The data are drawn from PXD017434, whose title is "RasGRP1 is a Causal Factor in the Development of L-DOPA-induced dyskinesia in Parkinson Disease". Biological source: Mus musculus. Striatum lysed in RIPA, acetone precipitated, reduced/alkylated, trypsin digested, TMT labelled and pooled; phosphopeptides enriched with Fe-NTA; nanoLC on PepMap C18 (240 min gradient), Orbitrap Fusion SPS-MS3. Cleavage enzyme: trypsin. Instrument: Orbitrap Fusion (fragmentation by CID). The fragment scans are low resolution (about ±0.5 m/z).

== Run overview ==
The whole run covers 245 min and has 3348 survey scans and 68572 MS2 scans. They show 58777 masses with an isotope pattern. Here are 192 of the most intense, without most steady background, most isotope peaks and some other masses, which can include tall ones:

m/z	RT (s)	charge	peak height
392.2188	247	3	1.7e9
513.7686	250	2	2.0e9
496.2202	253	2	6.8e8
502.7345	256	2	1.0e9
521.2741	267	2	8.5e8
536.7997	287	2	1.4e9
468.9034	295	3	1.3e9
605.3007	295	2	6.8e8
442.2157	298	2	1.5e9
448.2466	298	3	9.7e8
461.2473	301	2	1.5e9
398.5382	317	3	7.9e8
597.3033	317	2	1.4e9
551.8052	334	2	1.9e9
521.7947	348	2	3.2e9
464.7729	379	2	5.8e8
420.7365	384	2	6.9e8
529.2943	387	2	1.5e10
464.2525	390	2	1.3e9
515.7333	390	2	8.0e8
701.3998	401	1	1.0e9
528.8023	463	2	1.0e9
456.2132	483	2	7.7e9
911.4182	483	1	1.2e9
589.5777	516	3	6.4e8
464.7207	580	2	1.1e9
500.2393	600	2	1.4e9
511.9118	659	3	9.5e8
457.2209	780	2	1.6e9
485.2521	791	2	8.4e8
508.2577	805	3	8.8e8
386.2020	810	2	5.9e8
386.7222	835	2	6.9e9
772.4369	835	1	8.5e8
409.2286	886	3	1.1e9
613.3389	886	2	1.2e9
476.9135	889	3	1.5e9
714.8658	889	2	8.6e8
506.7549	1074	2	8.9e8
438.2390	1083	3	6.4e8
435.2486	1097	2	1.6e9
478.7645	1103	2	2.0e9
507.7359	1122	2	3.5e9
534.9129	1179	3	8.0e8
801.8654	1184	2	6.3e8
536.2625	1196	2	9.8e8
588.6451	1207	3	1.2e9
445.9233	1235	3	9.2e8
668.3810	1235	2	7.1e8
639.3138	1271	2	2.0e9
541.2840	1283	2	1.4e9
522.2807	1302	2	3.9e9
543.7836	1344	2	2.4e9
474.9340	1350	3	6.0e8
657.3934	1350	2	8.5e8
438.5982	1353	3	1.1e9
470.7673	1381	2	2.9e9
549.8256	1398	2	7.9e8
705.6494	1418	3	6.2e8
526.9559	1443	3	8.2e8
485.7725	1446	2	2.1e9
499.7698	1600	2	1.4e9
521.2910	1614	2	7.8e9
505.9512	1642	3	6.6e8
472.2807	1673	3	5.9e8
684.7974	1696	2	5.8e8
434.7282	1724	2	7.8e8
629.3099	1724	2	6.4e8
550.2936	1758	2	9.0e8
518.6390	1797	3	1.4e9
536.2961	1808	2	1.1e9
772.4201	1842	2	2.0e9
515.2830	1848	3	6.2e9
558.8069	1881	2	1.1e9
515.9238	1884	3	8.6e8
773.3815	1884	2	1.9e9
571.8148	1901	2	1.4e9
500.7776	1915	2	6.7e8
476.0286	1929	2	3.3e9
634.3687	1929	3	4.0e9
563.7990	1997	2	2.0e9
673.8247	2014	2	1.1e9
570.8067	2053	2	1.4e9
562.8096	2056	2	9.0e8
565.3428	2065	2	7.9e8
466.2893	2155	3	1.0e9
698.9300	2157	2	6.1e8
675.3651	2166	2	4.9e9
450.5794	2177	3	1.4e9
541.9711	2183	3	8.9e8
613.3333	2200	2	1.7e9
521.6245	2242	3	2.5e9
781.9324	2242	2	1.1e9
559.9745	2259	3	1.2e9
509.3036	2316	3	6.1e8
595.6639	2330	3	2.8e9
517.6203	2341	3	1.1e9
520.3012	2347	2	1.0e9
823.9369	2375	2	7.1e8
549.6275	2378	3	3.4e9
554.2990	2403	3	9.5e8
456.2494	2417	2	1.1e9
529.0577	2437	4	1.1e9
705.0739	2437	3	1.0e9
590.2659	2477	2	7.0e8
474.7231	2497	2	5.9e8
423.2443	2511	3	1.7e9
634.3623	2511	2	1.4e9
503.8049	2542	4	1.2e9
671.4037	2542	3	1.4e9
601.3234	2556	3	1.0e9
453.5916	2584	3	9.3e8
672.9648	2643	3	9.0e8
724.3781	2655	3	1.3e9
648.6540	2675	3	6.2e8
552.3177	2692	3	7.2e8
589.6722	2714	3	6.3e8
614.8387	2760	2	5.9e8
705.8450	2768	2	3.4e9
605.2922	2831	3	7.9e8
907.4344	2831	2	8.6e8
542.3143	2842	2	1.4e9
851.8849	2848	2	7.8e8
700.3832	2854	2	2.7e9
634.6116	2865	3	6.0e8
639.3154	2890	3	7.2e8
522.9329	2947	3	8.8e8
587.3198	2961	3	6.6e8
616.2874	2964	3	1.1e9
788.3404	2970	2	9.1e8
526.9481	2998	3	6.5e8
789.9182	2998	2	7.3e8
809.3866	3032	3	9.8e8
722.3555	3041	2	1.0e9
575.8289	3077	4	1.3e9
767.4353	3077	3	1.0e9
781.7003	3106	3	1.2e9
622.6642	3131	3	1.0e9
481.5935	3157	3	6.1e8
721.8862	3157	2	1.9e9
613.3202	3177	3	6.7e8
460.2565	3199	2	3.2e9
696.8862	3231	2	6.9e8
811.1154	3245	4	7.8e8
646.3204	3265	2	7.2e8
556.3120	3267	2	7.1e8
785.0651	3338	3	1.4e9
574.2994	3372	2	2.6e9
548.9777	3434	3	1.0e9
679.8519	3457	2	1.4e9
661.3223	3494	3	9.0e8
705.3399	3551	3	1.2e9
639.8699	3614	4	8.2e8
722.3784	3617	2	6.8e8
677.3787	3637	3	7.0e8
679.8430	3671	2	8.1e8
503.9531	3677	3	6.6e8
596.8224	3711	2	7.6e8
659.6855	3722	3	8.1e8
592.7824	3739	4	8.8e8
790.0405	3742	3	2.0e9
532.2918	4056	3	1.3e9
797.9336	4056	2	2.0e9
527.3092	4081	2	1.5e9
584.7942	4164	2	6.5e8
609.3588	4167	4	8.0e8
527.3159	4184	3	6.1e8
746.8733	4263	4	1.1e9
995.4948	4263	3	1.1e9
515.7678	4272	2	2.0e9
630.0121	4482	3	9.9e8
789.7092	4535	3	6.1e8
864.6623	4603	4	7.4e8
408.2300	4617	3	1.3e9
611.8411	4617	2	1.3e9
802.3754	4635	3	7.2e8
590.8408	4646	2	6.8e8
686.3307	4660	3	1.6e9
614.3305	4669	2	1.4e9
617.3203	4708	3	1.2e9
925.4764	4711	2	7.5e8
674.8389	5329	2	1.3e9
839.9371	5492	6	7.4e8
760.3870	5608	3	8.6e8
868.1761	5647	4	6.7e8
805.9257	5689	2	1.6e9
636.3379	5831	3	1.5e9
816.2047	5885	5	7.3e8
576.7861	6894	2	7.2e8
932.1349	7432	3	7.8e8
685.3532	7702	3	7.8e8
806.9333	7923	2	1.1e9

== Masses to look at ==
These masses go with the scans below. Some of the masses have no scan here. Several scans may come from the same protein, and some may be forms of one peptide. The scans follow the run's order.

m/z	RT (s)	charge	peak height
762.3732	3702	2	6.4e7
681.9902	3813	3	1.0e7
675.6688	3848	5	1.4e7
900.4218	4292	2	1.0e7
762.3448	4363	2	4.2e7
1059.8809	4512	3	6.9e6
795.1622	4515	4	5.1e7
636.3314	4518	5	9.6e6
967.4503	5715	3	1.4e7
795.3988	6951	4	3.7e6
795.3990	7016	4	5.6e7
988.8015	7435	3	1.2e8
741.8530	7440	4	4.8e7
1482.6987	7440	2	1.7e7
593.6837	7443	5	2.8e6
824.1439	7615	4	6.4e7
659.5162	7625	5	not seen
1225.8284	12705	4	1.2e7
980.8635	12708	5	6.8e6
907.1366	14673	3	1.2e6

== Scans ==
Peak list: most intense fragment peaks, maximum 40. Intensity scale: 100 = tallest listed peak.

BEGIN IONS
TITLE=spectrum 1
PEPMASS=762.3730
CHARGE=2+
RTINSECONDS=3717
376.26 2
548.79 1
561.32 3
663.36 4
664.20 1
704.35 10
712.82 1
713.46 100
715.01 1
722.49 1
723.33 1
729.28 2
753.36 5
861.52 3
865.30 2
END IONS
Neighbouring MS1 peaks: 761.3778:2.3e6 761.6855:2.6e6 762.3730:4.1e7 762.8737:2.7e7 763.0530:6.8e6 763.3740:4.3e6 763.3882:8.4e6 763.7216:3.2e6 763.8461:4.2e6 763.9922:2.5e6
Marked peaks: {"713.46": "parent-98^2", "753.36": "parent-18^2", "663.36": "y4", "561.32": "b3-98", "861.52": "b5", "865.30": "y6", "376.26": "y1", "664.20": "y4 iso1"}
Possible identities: {"(tmt)-YVS(ph)SDGTEK(tmt)": "very likely, 85%", "(tmt)-YVSS(ph)DGTEK(tmt)": "long shot, 5%"}
Too few site-determining ions to place the modification firmly.
From: Ankyrin-2 (Ank2, Q8C8R3)

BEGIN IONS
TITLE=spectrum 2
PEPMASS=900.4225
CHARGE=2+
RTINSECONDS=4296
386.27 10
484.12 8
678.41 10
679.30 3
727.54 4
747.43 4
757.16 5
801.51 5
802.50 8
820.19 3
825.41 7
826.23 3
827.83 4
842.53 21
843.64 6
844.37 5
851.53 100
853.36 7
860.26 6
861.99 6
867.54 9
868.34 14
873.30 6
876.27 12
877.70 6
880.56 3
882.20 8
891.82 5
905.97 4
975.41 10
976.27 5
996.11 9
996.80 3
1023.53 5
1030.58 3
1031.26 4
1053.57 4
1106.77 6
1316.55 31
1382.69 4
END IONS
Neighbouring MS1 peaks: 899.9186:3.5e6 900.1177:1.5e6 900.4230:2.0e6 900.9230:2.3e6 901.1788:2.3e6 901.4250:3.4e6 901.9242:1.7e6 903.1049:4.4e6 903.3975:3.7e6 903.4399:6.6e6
Marked peaks: {"851.53": "parent-98^2", "1316.55": "y12", "876.27": "y8", "678.41": "y6", "975.41": "y9", "386.27": "b2-98", "484.12": "b2", "825.41": "b5", "1023.53": "b7", "976.27": "y9 iso1", "679.30": "y6 iso1"}
Possible identities: {"(tmt)-SS(ph)PEDVVVTNSSNR": "likely, 80%", "(tmt)-S(ph)SPEDVVVTNSSNR": "long shot, 10%"}
Too few site-determining ions to place the modification firmly.
From: Ankyrin-2 (Ank2, Q8C8R3)

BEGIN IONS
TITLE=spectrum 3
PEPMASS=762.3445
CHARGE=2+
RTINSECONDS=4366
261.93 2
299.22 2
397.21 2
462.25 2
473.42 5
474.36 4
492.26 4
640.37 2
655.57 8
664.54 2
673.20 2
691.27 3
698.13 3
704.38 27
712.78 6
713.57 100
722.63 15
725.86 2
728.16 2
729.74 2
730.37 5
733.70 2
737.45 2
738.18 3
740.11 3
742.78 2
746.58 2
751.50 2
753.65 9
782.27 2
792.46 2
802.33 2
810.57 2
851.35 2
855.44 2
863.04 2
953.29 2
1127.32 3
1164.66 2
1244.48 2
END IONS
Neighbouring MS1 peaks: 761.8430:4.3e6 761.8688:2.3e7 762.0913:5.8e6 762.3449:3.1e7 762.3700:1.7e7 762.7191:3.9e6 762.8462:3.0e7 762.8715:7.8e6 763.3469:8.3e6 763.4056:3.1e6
Marked peaks: {"713.57": "parent-98^2", "704.38": "b4-98", "722.63": "y6", "492.26": "y4", "1127.32": "y9", "1164.66": "b8-98", "851.35": "y7", "261.93": "y2", "673.20": "b3", "802.33": "b4", "462.25": "b2-98", "1244.48": "b8-18"}
Possible identities: {"(tmt)-S(ph)YIETETESR": "near certain, 99%"}
From: Ankyrin-2 (Ank2, Q8C8R3)

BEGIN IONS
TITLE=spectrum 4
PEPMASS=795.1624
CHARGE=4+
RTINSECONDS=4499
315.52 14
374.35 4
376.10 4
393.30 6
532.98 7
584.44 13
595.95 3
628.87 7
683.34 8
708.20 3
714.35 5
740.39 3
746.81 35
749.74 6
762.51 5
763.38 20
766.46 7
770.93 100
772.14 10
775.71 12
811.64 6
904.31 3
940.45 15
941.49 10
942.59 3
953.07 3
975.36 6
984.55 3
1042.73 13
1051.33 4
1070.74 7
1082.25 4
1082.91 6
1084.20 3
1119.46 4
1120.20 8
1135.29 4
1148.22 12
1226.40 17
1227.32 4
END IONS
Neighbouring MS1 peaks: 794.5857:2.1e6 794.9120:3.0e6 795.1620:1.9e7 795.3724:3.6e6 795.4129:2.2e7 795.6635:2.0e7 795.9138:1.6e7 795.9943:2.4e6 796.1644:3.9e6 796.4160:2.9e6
Marked peaks: {"770.93": "parent-98^4", "746.81": "y15^3", "1226.40": "b19-98^2", "940.45": "b7", "315.52": "y3^2", "584.44": "b4", "1148.22": "b17^2", "941.49": "b7 iso1", "683.34": "b5", "1070.74": "y15-98^2", "393.30": "y5-98^2", "811.64": "b6", "1119.46": "y15^2", "1135.29": "y16-98^2", "376.10": "y1", "374.35": "b2"}
Possible identities: {"(tmt)-GSPIVQEPEEASEPK(tmt)EESS(ph)PRK(tmt)": "very likely, 85%", "(tmt)-GSPIVQEPEEASEPK(tmt)EES(ph)SPRK(tmt)": "long shot, 10%"}
Too few site-determining ions to place the modification firmly.
From: Ankyrin-2 (Ank2, Q8C8R3)

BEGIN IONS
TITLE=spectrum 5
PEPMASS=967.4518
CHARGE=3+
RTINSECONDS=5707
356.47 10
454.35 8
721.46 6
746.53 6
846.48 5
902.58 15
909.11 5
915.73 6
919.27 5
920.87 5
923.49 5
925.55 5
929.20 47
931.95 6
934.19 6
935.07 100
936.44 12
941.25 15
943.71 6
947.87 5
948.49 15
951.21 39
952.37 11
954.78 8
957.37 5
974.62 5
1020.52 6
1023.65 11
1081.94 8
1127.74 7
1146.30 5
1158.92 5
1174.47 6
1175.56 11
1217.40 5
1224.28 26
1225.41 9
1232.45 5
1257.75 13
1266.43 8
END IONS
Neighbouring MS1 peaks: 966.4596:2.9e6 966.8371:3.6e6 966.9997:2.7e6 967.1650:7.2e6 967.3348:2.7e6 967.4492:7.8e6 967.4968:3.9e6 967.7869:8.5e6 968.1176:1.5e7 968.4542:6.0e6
Marked peaks: {"935.07": "parent-98^3", "1224.28": "y19^2", "941.25": "y14^2", "1175.56": "y18^2", "1266.43": "b19-98^2", "454.35": "b2", "931.95": "y14-18^2"}
Possible identities: {"(tmt)-GS(ph)PIVQEPEEASEPK(tmt)EESS(ph)PR": "toss-up, 40%", "(tmt)-GS(ph)PIVQEPEEASEPK(tmt)EES(ph)SPR": "long shot, 10%", "(tmt)-GS(ph)PIVQEPEEAS(ph)EPK(tmt)EESSPR": "long shot, 5%", "other": "toss-up, 45%"}
Too few site-determining ions to place the modification firmly.
From: Ankyrin-2 (Ank2, Q8C8R3), if the peptide is right

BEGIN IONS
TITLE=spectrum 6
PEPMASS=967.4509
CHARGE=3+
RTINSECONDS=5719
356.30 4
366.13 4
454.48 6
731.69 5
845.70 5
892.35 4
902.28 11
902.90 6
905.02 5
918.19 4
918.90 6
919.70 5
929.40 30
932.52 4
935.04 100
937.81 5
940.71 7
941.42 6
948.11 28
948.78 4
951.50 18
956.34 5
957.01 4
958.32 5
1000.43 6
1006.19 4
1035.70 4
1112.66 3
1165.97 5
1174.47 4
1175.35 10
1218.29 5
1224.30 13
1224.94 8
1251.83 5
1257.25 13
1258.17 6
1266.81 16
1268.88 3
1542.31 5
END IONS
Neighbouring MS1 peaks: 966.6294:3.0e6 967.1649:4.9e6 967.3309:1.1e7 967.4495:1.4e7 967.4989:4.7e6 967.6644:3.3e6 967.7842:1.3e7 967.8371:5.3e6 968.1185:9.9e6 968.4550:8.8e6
Marked peaks: {"935.04": "parent-98^3", "1224.30": "y19^2", "1175.35": "y19-98^2 or y18^2", "956.34": "y15-98^2", "356.30": "b2-98"}
Possible identities: {"(tmt)-GS(ph)PIVQEPEEASEPK(tmt)EESS(ph)PR": "toss-up, 60%", "(tmt)-GS(ph)PIVQEPEEASEPK(tmt)EES(ph)SPR": "long shot, 15%", "(tmt)-GS(ph)PIVQEPEEAS(ph)EPK(tmt)EESSPR": "long shot, 10%", "other": "long shot, 15%"}
Too few site-determining ions to place the modification firmly.
From: Ankyrin-2 (Ank2, Q8C8R3)

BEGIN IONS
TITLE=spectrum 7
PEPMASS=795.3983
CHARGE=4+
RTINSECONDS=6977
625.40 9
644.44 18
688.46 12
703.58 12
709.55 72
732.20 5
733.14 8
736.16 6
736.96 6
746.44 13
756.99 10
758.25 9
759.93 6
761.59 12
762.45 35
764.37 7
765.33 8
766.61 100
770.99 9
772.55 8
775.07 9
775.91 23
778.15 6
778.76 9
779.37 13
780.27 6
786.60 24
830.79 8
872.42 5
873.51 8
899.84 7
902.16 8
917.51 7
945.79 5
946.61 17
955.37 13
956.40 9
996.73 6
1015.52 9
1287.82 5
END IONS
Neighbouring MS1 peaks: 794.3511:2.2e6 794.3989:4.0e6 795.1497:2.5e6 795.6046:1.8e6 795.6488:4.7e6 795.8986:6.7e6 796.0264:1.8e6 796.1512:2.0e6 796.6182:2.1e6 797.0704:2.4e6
Marked peaks: {"709.55": "y17^3", "644.44": "y11^2 or a4", "946.61": "b13^2", "955.37": "b7-98", "688.46": "y6", "1015.52": "y16^2", "956.40": "b7-98 iso1", "770.99": "parent-98^4", "902.16": "y14^2", "873.51": "y13^2", "917.51": "y8", "872.42": "b6", "1287.82": "y11"}
Possible identities: {"(tmt)-TPEDIST(ph)PPEGTK(tmt)PC(cam)LQTPVTSER": "likely, 75%", "(tmt)-TPEDIS(ph)TPPEGTK(tmt)PC(cam)LQTPVTSER": "long shot, 5%", "(tmt)-T(ph)PEDISTPPEGTK(tmt)PC(cam)LQTPVTSER": "long shot, 5%", "other": "long shot, 15%"}
Too few site-determining ions to place the modification firmly.
From: Ankyrin-2 (Ank2, Q8C8R3)

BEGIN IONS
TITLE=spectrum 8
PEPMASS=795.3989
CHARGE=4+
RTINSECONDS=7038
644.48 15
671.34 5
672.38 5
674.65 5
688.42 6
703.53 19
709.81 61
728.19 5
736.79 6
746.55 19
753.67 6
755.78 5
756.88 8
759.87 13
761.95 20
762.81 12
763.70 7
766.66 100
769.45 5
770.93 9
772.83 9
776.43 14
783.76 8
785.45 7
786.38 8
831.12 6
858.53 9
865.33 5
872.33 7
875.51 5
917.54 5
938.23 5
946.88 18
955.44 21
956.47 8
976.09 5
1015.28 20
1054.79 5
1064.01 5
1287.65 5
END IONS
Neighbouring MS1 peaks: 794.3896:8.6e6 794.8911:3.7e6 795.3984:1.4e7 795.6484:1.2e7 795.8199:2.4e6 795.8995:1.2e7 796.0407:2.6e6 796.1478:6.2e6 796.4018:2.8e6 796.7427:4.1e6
Marked peaks: {"709.81": "y17^3", "955.44": "b7-98", "1015.28": "y16^2", "946.88": "b13^2", "644.48": "y11^2 or a4", "770.93": "parent-98^4", "956.47": "b7-98 iso1", "872.33": "b6", "785.45": "b5", "688.42": "y6", "917.54": "y8", "1287.65": "y11"}
Possible identities: {"(tmt)-TPEDIST(ph)PPEGTK(tmt)PC(cam)LQTPVTSER": "likely, 70%", "(tmt)-TPEDIS(ph)TPPEGTK(tmt)PC(cam)LQTPVTSER": "long shot, 10%", "(tmt)-TPEDISTPPEGT(ph)K(tmt)PC(cam)LQTPVTSER": "long shot, 5%"}
Too few site-determining ions to place the modification firmly.
From: Ankyrin-2 (Ank2, Q8C8R3)

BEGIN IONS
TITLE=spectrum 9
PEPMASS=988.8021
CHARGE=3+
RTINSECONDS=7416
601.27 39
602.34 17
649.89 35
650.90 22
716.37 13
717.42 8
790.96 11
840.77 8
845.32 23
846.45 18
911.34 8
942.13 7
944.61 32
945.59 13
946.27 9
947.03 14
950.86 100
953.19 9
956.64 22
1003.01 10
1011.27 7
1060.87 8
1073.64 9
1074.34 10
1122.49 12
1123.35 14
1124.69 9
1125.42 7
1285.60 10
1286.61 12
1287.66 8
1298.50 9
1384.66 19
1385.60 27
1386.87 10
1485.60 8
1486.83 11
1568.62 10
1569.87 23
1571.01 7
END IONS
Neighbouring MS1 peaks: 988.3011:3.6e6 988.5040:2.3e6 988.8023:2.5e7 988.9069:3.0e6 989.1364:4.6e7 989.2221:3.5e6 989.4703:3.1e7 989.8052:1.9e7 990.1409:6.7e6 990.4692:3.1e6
Marked peaks: {"601.27": "y3", "649.89": "y10^2", "944.61": "y6", "845.32": "y5", "1384.66": "b9", "602.34": "y3 iso1", "716.37": "y4", "945.59": "y6 iso1", "1122.49": "b7", "790.96": "y12^2", "1568.62": "b11-98", "1285.60": "b8", "1073.64": "y7", "1298.50": "y10", "946.27": "b14^2", "840.77": "y13^2", "1060.87": "b16^2", "1485.60": "b10", "911.34": "b13^2", "1125.42": "b17^2"}
Possible identities: {"(tmt)-TQDQQEYYVTT(ph)PGAEVEDPQK(tmt)": "very likely, 95%"}
From: Ankyrin-2 (Ank2, Q8C8R3)

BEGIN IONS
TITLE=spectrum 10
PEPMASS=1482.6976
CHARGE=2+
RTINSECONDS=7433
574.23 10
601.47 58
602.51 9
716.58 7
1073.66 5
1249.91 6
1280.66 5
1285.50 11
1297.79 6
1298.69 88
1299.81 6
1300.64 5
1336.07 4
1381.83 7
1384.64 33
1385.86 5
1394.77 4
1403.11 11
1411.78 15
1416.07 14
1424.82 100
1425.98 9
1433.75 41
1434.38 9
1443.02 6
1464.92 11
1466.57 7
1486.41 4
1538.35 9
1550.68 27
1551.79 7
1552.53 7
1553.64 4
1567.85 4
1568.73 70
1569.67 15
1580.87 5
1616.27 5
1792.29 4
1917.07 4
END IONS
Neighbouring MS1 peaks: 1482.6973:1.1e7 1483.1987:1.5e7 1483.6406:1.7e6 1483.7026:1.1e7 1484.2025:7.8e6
The same neutral mass as scan 9, at another charge and at about the same time. Recurring here: that scan's b8, b9, y3, y4, y7 and y10.
Marked peaks: {"1298.69": "y10", "1568.73": "b11-98", "601.47": "y3", "1433.75": "parent-98^2", "1384.64": "b9", "1569.67": "b11-98 iso1", "1285.50": "b8", "574.23": "b3", "602.51": "y3 iso1", "716.58": "y4", "1381.83": "y11-98", "1299.81": "y10 iso1", "1280.66": "y10-18", "1073.66": "y7", "1580.87": "y12"}
Possible identities: {"(tmt)-TQDQQEYYVTT(ph)PGAEVEDPQK(tmt)": "likely, 80%", "(tmt)-TQDQQEYYVT(ph)TPGAEVEDPQK(tmt)": "long shot, 10%"}
Too few site-determining ions to place the modification firmly.
From: Ankyrin-2 (Ank2, Q8C8R3)

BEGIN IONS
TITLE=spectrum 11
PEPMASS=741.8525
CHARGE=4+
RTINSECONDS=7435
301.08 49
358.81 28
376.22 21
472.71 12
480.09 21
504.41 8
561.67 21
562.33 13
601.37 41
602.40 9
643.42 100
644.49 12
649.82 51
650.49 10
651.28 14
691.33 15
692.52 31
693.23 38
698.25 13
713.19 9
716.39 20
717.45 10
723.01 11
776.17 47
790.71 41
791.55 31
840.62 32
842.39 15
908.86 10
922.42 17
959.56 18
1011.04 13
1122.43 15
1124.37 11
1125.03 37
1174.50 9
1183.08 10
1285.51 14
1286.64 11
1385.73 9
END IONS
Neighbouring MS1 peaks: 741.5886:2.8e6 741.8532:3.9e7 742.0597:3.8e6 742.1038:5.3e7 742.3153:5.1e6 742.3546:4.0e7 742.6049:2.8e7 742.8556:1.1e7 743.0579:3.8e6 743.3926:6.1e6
The same neutral mass as scan 9, in a different charge state and at about the same time. Recurring here: scan 9's b7, b8, b17^2, y3, y4, y10^2, y12^2 and y13^2.
Marked peaks: {"643.42": "b8^2", "649.82": "y10^2", "301.08": "y3^2", "601.37": "y3", "790.71": "y12^2", "1125.03": "b17^2", "840.62": "y13^2", "358.81": "y4^2", "376.22": "y1", "716.39": "y4", "959.56": "b6", "922.42": "y14^2", "691.33": "y11-98^2", "1122.43": "b7", "1285.51": "b8", "1011.04": "b15^2", "472.71": "y6^2", "1286.64": "b8 iso1", "602.40": "y3 iso1", "504.41": "y2"}
Possible identities: {"(tmt)-TQDQQEYYVTT(ph)PGAEVEDPQK(tmt)": "very likely, 90%", "(tmt)-TQDQQEYYVT(ph)TPGAEVEDPQK(tmt)": "long shot, 5%"}
Too few site-determining ions to place the modification firmly.
From: Ankyrin-2 (Ank2, Q8C8R3)

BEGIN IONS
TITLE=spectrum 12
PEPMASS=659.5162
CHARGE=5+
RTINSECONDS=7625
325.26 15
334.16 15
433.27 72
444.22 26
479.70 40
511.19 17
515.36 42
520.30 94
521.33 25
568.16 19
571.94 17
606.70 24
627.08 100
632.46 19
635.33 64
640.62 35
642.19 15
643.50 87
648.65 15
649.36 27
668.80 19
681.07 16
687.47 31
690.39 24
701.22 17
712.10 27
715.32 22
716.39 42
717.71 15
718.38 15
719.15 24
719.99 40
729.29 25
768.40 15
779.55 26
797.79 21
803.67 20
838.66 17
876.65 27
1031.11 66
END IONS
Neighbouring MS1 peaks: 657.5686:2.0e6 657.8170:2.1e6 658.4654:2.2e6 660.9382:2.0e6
Marked peaks: {"520.30": "y3", "433.27": "y2", "649.36": "y4-18", "779.55": "y18^3", "521.33": "y3 iso1", "719.15": "b13-98^2 or b5", "632.46": "b4", "701.22": "b5-18", "334.16": "y4^2"}
Possible identities: {"(tmt)-TEGDSPAAALS(ph)PQMHQEPVQQDFSGK(tmt)": "likely, 75%", "(tmt)-TEGDSPAAALSPQMHQEPVQQDFS(ph)GK(tmt)": "long shot, 15%"}
Too few site-determining ions to place the modification firmly.
From: Ankyrin-2 (Ank2, Q8C8R3)

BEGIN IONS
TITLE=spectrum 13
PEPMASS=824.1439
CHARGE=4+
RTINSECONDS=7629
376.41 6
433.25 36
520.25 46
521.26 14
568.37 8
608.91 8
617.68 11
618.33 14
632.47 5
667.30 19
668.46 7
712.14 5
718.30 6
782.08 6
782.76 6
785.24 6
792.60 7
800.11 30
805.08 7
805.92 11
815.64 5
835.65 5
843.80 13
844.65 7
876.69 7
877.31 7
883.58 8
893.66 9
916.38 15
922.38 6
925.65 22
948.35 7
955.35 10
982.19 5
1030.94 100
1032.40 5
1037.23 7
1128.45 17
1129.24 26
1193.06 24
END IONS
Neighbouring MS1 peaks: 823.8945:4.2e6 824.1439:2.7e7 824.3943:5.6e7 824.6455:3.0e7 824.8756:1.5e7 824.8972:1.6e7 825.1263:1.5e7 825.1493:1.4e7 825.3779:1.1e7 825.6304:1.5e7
Marked peaks: {"1030.94": "b17^2", "520.25": "y3", "433.25": "y2", "800.11": "parent-98^4", "667.30": "y4", "1128.45": "b19^2", "618.33": "y9^2", "521.26": "y3 iso1", "668.46": "y4 iso1", "376.41": "y1"}
Possible identities: {"(tmt)-TEGDSPAAALS(ph)PQMHQEPVQQDFSGK(tmt)": "toss-up, 45%", "(tmt)-TEGDS(ph)PAAALSPQMHQEPVQQDFSGK(tmt)": "toss-up, 40%", "other": "long shot, 15%"}
Too few site-determining ions to place the modification firmly.
From: Ankyrin-2 (Ank2, Q8C8R3)

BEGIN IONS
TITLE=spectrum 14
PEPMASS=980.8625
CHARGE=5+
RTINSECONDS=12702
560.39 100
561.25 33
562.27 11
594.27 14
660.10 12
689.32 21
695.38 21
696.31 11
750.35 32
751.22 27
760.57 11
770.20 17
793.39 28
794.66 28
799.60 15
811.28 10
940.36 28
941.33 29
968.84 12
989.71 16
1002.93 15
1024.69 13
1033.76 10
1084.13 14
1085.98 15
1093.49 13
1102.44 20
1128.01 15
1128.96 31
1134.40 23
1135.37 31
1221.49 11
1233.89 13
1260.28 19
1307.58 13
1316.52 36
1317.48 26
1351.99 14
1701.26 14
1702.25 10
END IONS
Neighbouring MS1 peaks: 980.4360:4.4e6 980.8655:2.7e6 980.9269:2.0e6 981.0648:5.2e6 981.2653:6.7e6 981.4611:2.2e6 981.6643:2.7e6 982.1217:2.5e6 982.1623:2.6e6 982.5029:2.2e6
Marked peaks: {"560.39": "y3", "1316.52": "b22^2", "561.25": "y3 iso1", "750.35": "y12^2", "1135.37": "y18^2", "793.39": "b5", "689.32": "y4", "989.71": "b7 or b16^2", "1002.93": "y16^2", "1701.26": "b28^2", "660.10": "b10^2", "760.57": "y5"}
Possible identities: {"(tmt)-FAMDVPVSELAETDENSDPQIIS(ph)PYENVPSSSFFSAEPSK(tmt) as its M+1 isotope": "long shot, 20%", "(tmt)-FAMDVPVSELAETDEN(deam)SDPQIIS(ph)PYENVPSSSFFSAEPSK(tmt)": "long shot, 20%", "(tmt)-FAMDVPVSELAETDENSDPQIISPYENVPSSSFFS(ph)AEPSK(tmt) as its M+1 isotope": "long shot, 5%", "other": "toss-up, 55%"}
From: Ankyrin-2 (Ank2, Q8C8R3), if the peptide is right

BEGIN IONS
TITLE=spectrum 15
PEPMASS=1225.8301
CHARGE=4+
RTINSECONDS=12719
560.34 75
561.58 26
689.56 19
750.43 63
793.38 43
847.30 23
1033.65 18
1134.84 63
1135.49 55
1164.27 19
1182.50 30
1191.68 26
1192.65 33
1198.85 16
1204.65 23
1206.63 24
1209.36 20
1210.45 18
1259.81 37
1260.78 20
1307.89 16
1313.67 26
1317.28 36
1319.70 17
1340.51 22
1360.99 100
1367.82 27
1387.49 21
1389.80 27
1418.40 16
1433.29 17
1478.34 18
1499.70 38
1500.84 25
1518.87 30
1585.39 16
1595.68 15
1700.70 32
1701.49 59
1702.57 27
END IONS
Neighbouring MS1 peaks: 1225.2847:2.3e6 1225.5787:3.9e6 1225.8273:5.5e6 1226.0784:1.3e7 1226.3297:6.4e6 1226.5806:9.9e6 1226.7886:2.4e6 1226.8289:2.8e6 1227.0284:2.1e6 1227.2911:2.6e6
Marked peaks: {"1360.99": "y22^2", "560.34": "y3", "750.43": "y12^2", "1134.84": "y18^2", "793.38": "b5", "1499.70": "y12", "1259.81": "b21^2", "1700.70": "b28^2", "1518.87": "y25^2 or b12", "1389.80": "b11", "1191.68": "y19^2", "1500.84": "y12 iso1", "847.30": "y6", "689.56": "y4", "1585.39": "b26-18^2", "1418.40": "y23^2"}
Possible identities: {"(tmt)-FAMDVPVSELAETDENSDPQIIS(ph)PYENVPSSSFFSAEPSK(tmt) as its M+1 isotope": "likely, 65%", "(tmt)-FAMDVPVSELAETDENSDPQIISPY(ph)ENVPSSSFFSAEPSK(tmt) as its M+1 isotope": "long shot, 10%", "other": "long shot, 25%"}
Too few site-determining ions to place the modification firmly.
From: Ankyrin-2 (Ank2, Q8C8R3), if the peptide is right

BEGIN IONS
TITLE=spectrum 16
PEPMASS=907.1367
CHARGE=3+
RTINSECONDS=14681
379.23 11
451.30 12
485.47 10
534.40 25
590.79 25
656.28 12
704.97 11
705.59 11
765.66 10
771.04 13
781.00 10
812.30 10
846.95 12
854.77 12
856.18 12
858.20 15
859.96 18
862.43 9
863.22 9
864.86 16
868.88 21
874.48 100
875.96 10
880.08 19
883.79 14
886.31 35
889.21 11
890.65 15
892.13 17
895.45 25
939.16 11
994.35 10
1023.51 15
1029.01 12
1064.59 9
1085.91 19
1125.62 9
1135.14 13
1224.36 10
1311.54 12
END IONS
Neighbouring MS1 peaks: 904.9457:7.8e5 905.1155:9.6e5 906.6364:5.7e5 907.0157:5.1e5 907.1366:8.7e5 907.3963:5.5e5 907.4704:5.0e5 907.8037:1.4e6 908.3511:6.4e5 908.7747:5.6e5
Marked peaks: {"874.48": "parent-98^3", "590.79": "b6^2", "534.40": "b5^2", "1085.91": "b15^2 or b16-98^2", "1135.14": "b16^2", "451.30": "y3", "1311.54": "y11", "656.28": "y11^2 or b8-98^2", "379.23": "b3-98^2", "704.97": "b8^2", "1224.36": "b18-98^2 or y10"}
Possible identities: {"(tmt)-K(tmt)TS(ph)LVIVESTDDQSQVFER": "likely, 70%", "(tmt)-K(tmt)T(ph)SLVIVESTDDQSQVFER": "long shot, 25%"}
Too few site-determining ions to place the modification firmly.
From: Ankyrin-2 (Ank2, Q8C8R3)

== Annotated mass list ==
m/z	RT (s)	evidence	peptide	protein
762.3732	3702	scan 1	(tmt)-YVS(ph)SDGTEK(tmt) (site uncertain)	Ank2
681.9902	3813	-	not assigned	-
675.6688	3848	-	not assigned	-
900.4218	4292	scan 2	(tmt)-SS(ph)PEDVVVTNSSNR (site uncertain)	Ank2
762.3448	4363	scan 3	(tmt)-S(ph)YIETETESR	Ank2
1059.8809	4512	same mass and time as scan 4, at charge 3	(tmt)-GSPIVQEPEEASEPK(tmt)EESS(ph)PRK(tmt) (site uncertain)	Ank2
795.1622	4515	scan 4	(tmt)-GSPIVQEPEEASEPK(tmt)EESS(ph)PRK(tmt) (site uncertain)	Ank2
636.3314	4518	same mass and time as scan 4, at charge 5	(tmt)-GSPIVQEPEEASEPK(tmt)EESS(ph)PRK(tmt) (site uncertain)	Ank2
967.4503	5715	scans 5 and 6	(tmt)-GS(ph)PIVQEPEEASEPK(tmt)EESS(ph)PR (site uncertain)	Ank2
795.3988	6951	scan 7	(tmt)-TPEDIST(ph)PPEGTK(tmt)PC(cam)LQTPVTSER (site uncertain)	Ank2
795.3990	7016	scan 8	(tmt)-TPEDIST(ph)PPEGTK(tmt)PC(cam)LQTPVTSER (site uncertain)	Ank2
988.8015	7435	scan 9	(tmt)-TQDQQEYYVTT(ph)PGAEVEDPQK(tmt)	Ank2
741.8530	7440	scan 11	(tmt)-TQDQQEYYVTT(ph)PGAEVEDPQK(tmt) (site uncertain)	Ank2
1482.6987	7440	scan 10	(tmt)-TQDQQEYYVTT(ph)PGAEVEDPQK(tmt) (site uncertain)	Ank2
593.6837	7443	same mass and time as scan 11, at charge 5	(tmt)-TQDQQEYYVTT(ph)PGAEVEDPQK(tmt) (site uncertain)	Ank2
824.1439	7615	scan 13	(tmt)-TEGDSPAAALS(ph)PQMHQEPVQQDFSGK(tmt) (site uncertain)	Ank2
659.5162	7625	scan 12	(tmt)-TEGDSPAAALS(ph)PQMHQEPVQQDFSGK(tmt) (site uncertain)	Ank2
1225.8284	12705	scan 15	(tmt)-FAMDVPVSELAETDENSDPQIIS(ph)PYENVPSSSFFSAEPSK(tmt) as its M+1 isotope (uncertain)	Ank2, if the peptide is right
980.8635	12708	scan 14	(tmt)-FAMDVPVSELAETDENSDPQIIS(ph)PYENVPSSSFFSAEPSK(tmt) as its M+1 isotope (only a guess)	Ank2, if the peptide is right
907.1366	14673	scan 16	(tmt)-K(tmt)TS(ph)LVIVESTDDQSQVFER (site uncertain)	Ank2

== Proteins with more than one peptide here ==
- Scans 1, 2, 3, 4, 6, 7, 8, 9, 10, 11, 12, 13 and 16: 9 peptides of Ankyrin-2 (Ank2, Q8C8R3). These scans cover residues 2923-2936, 3362-3371, 3682-3728, 3739-3802 and 3848-3856 of its 3898 residues. Scans 5, 14 and 15 may belong here too.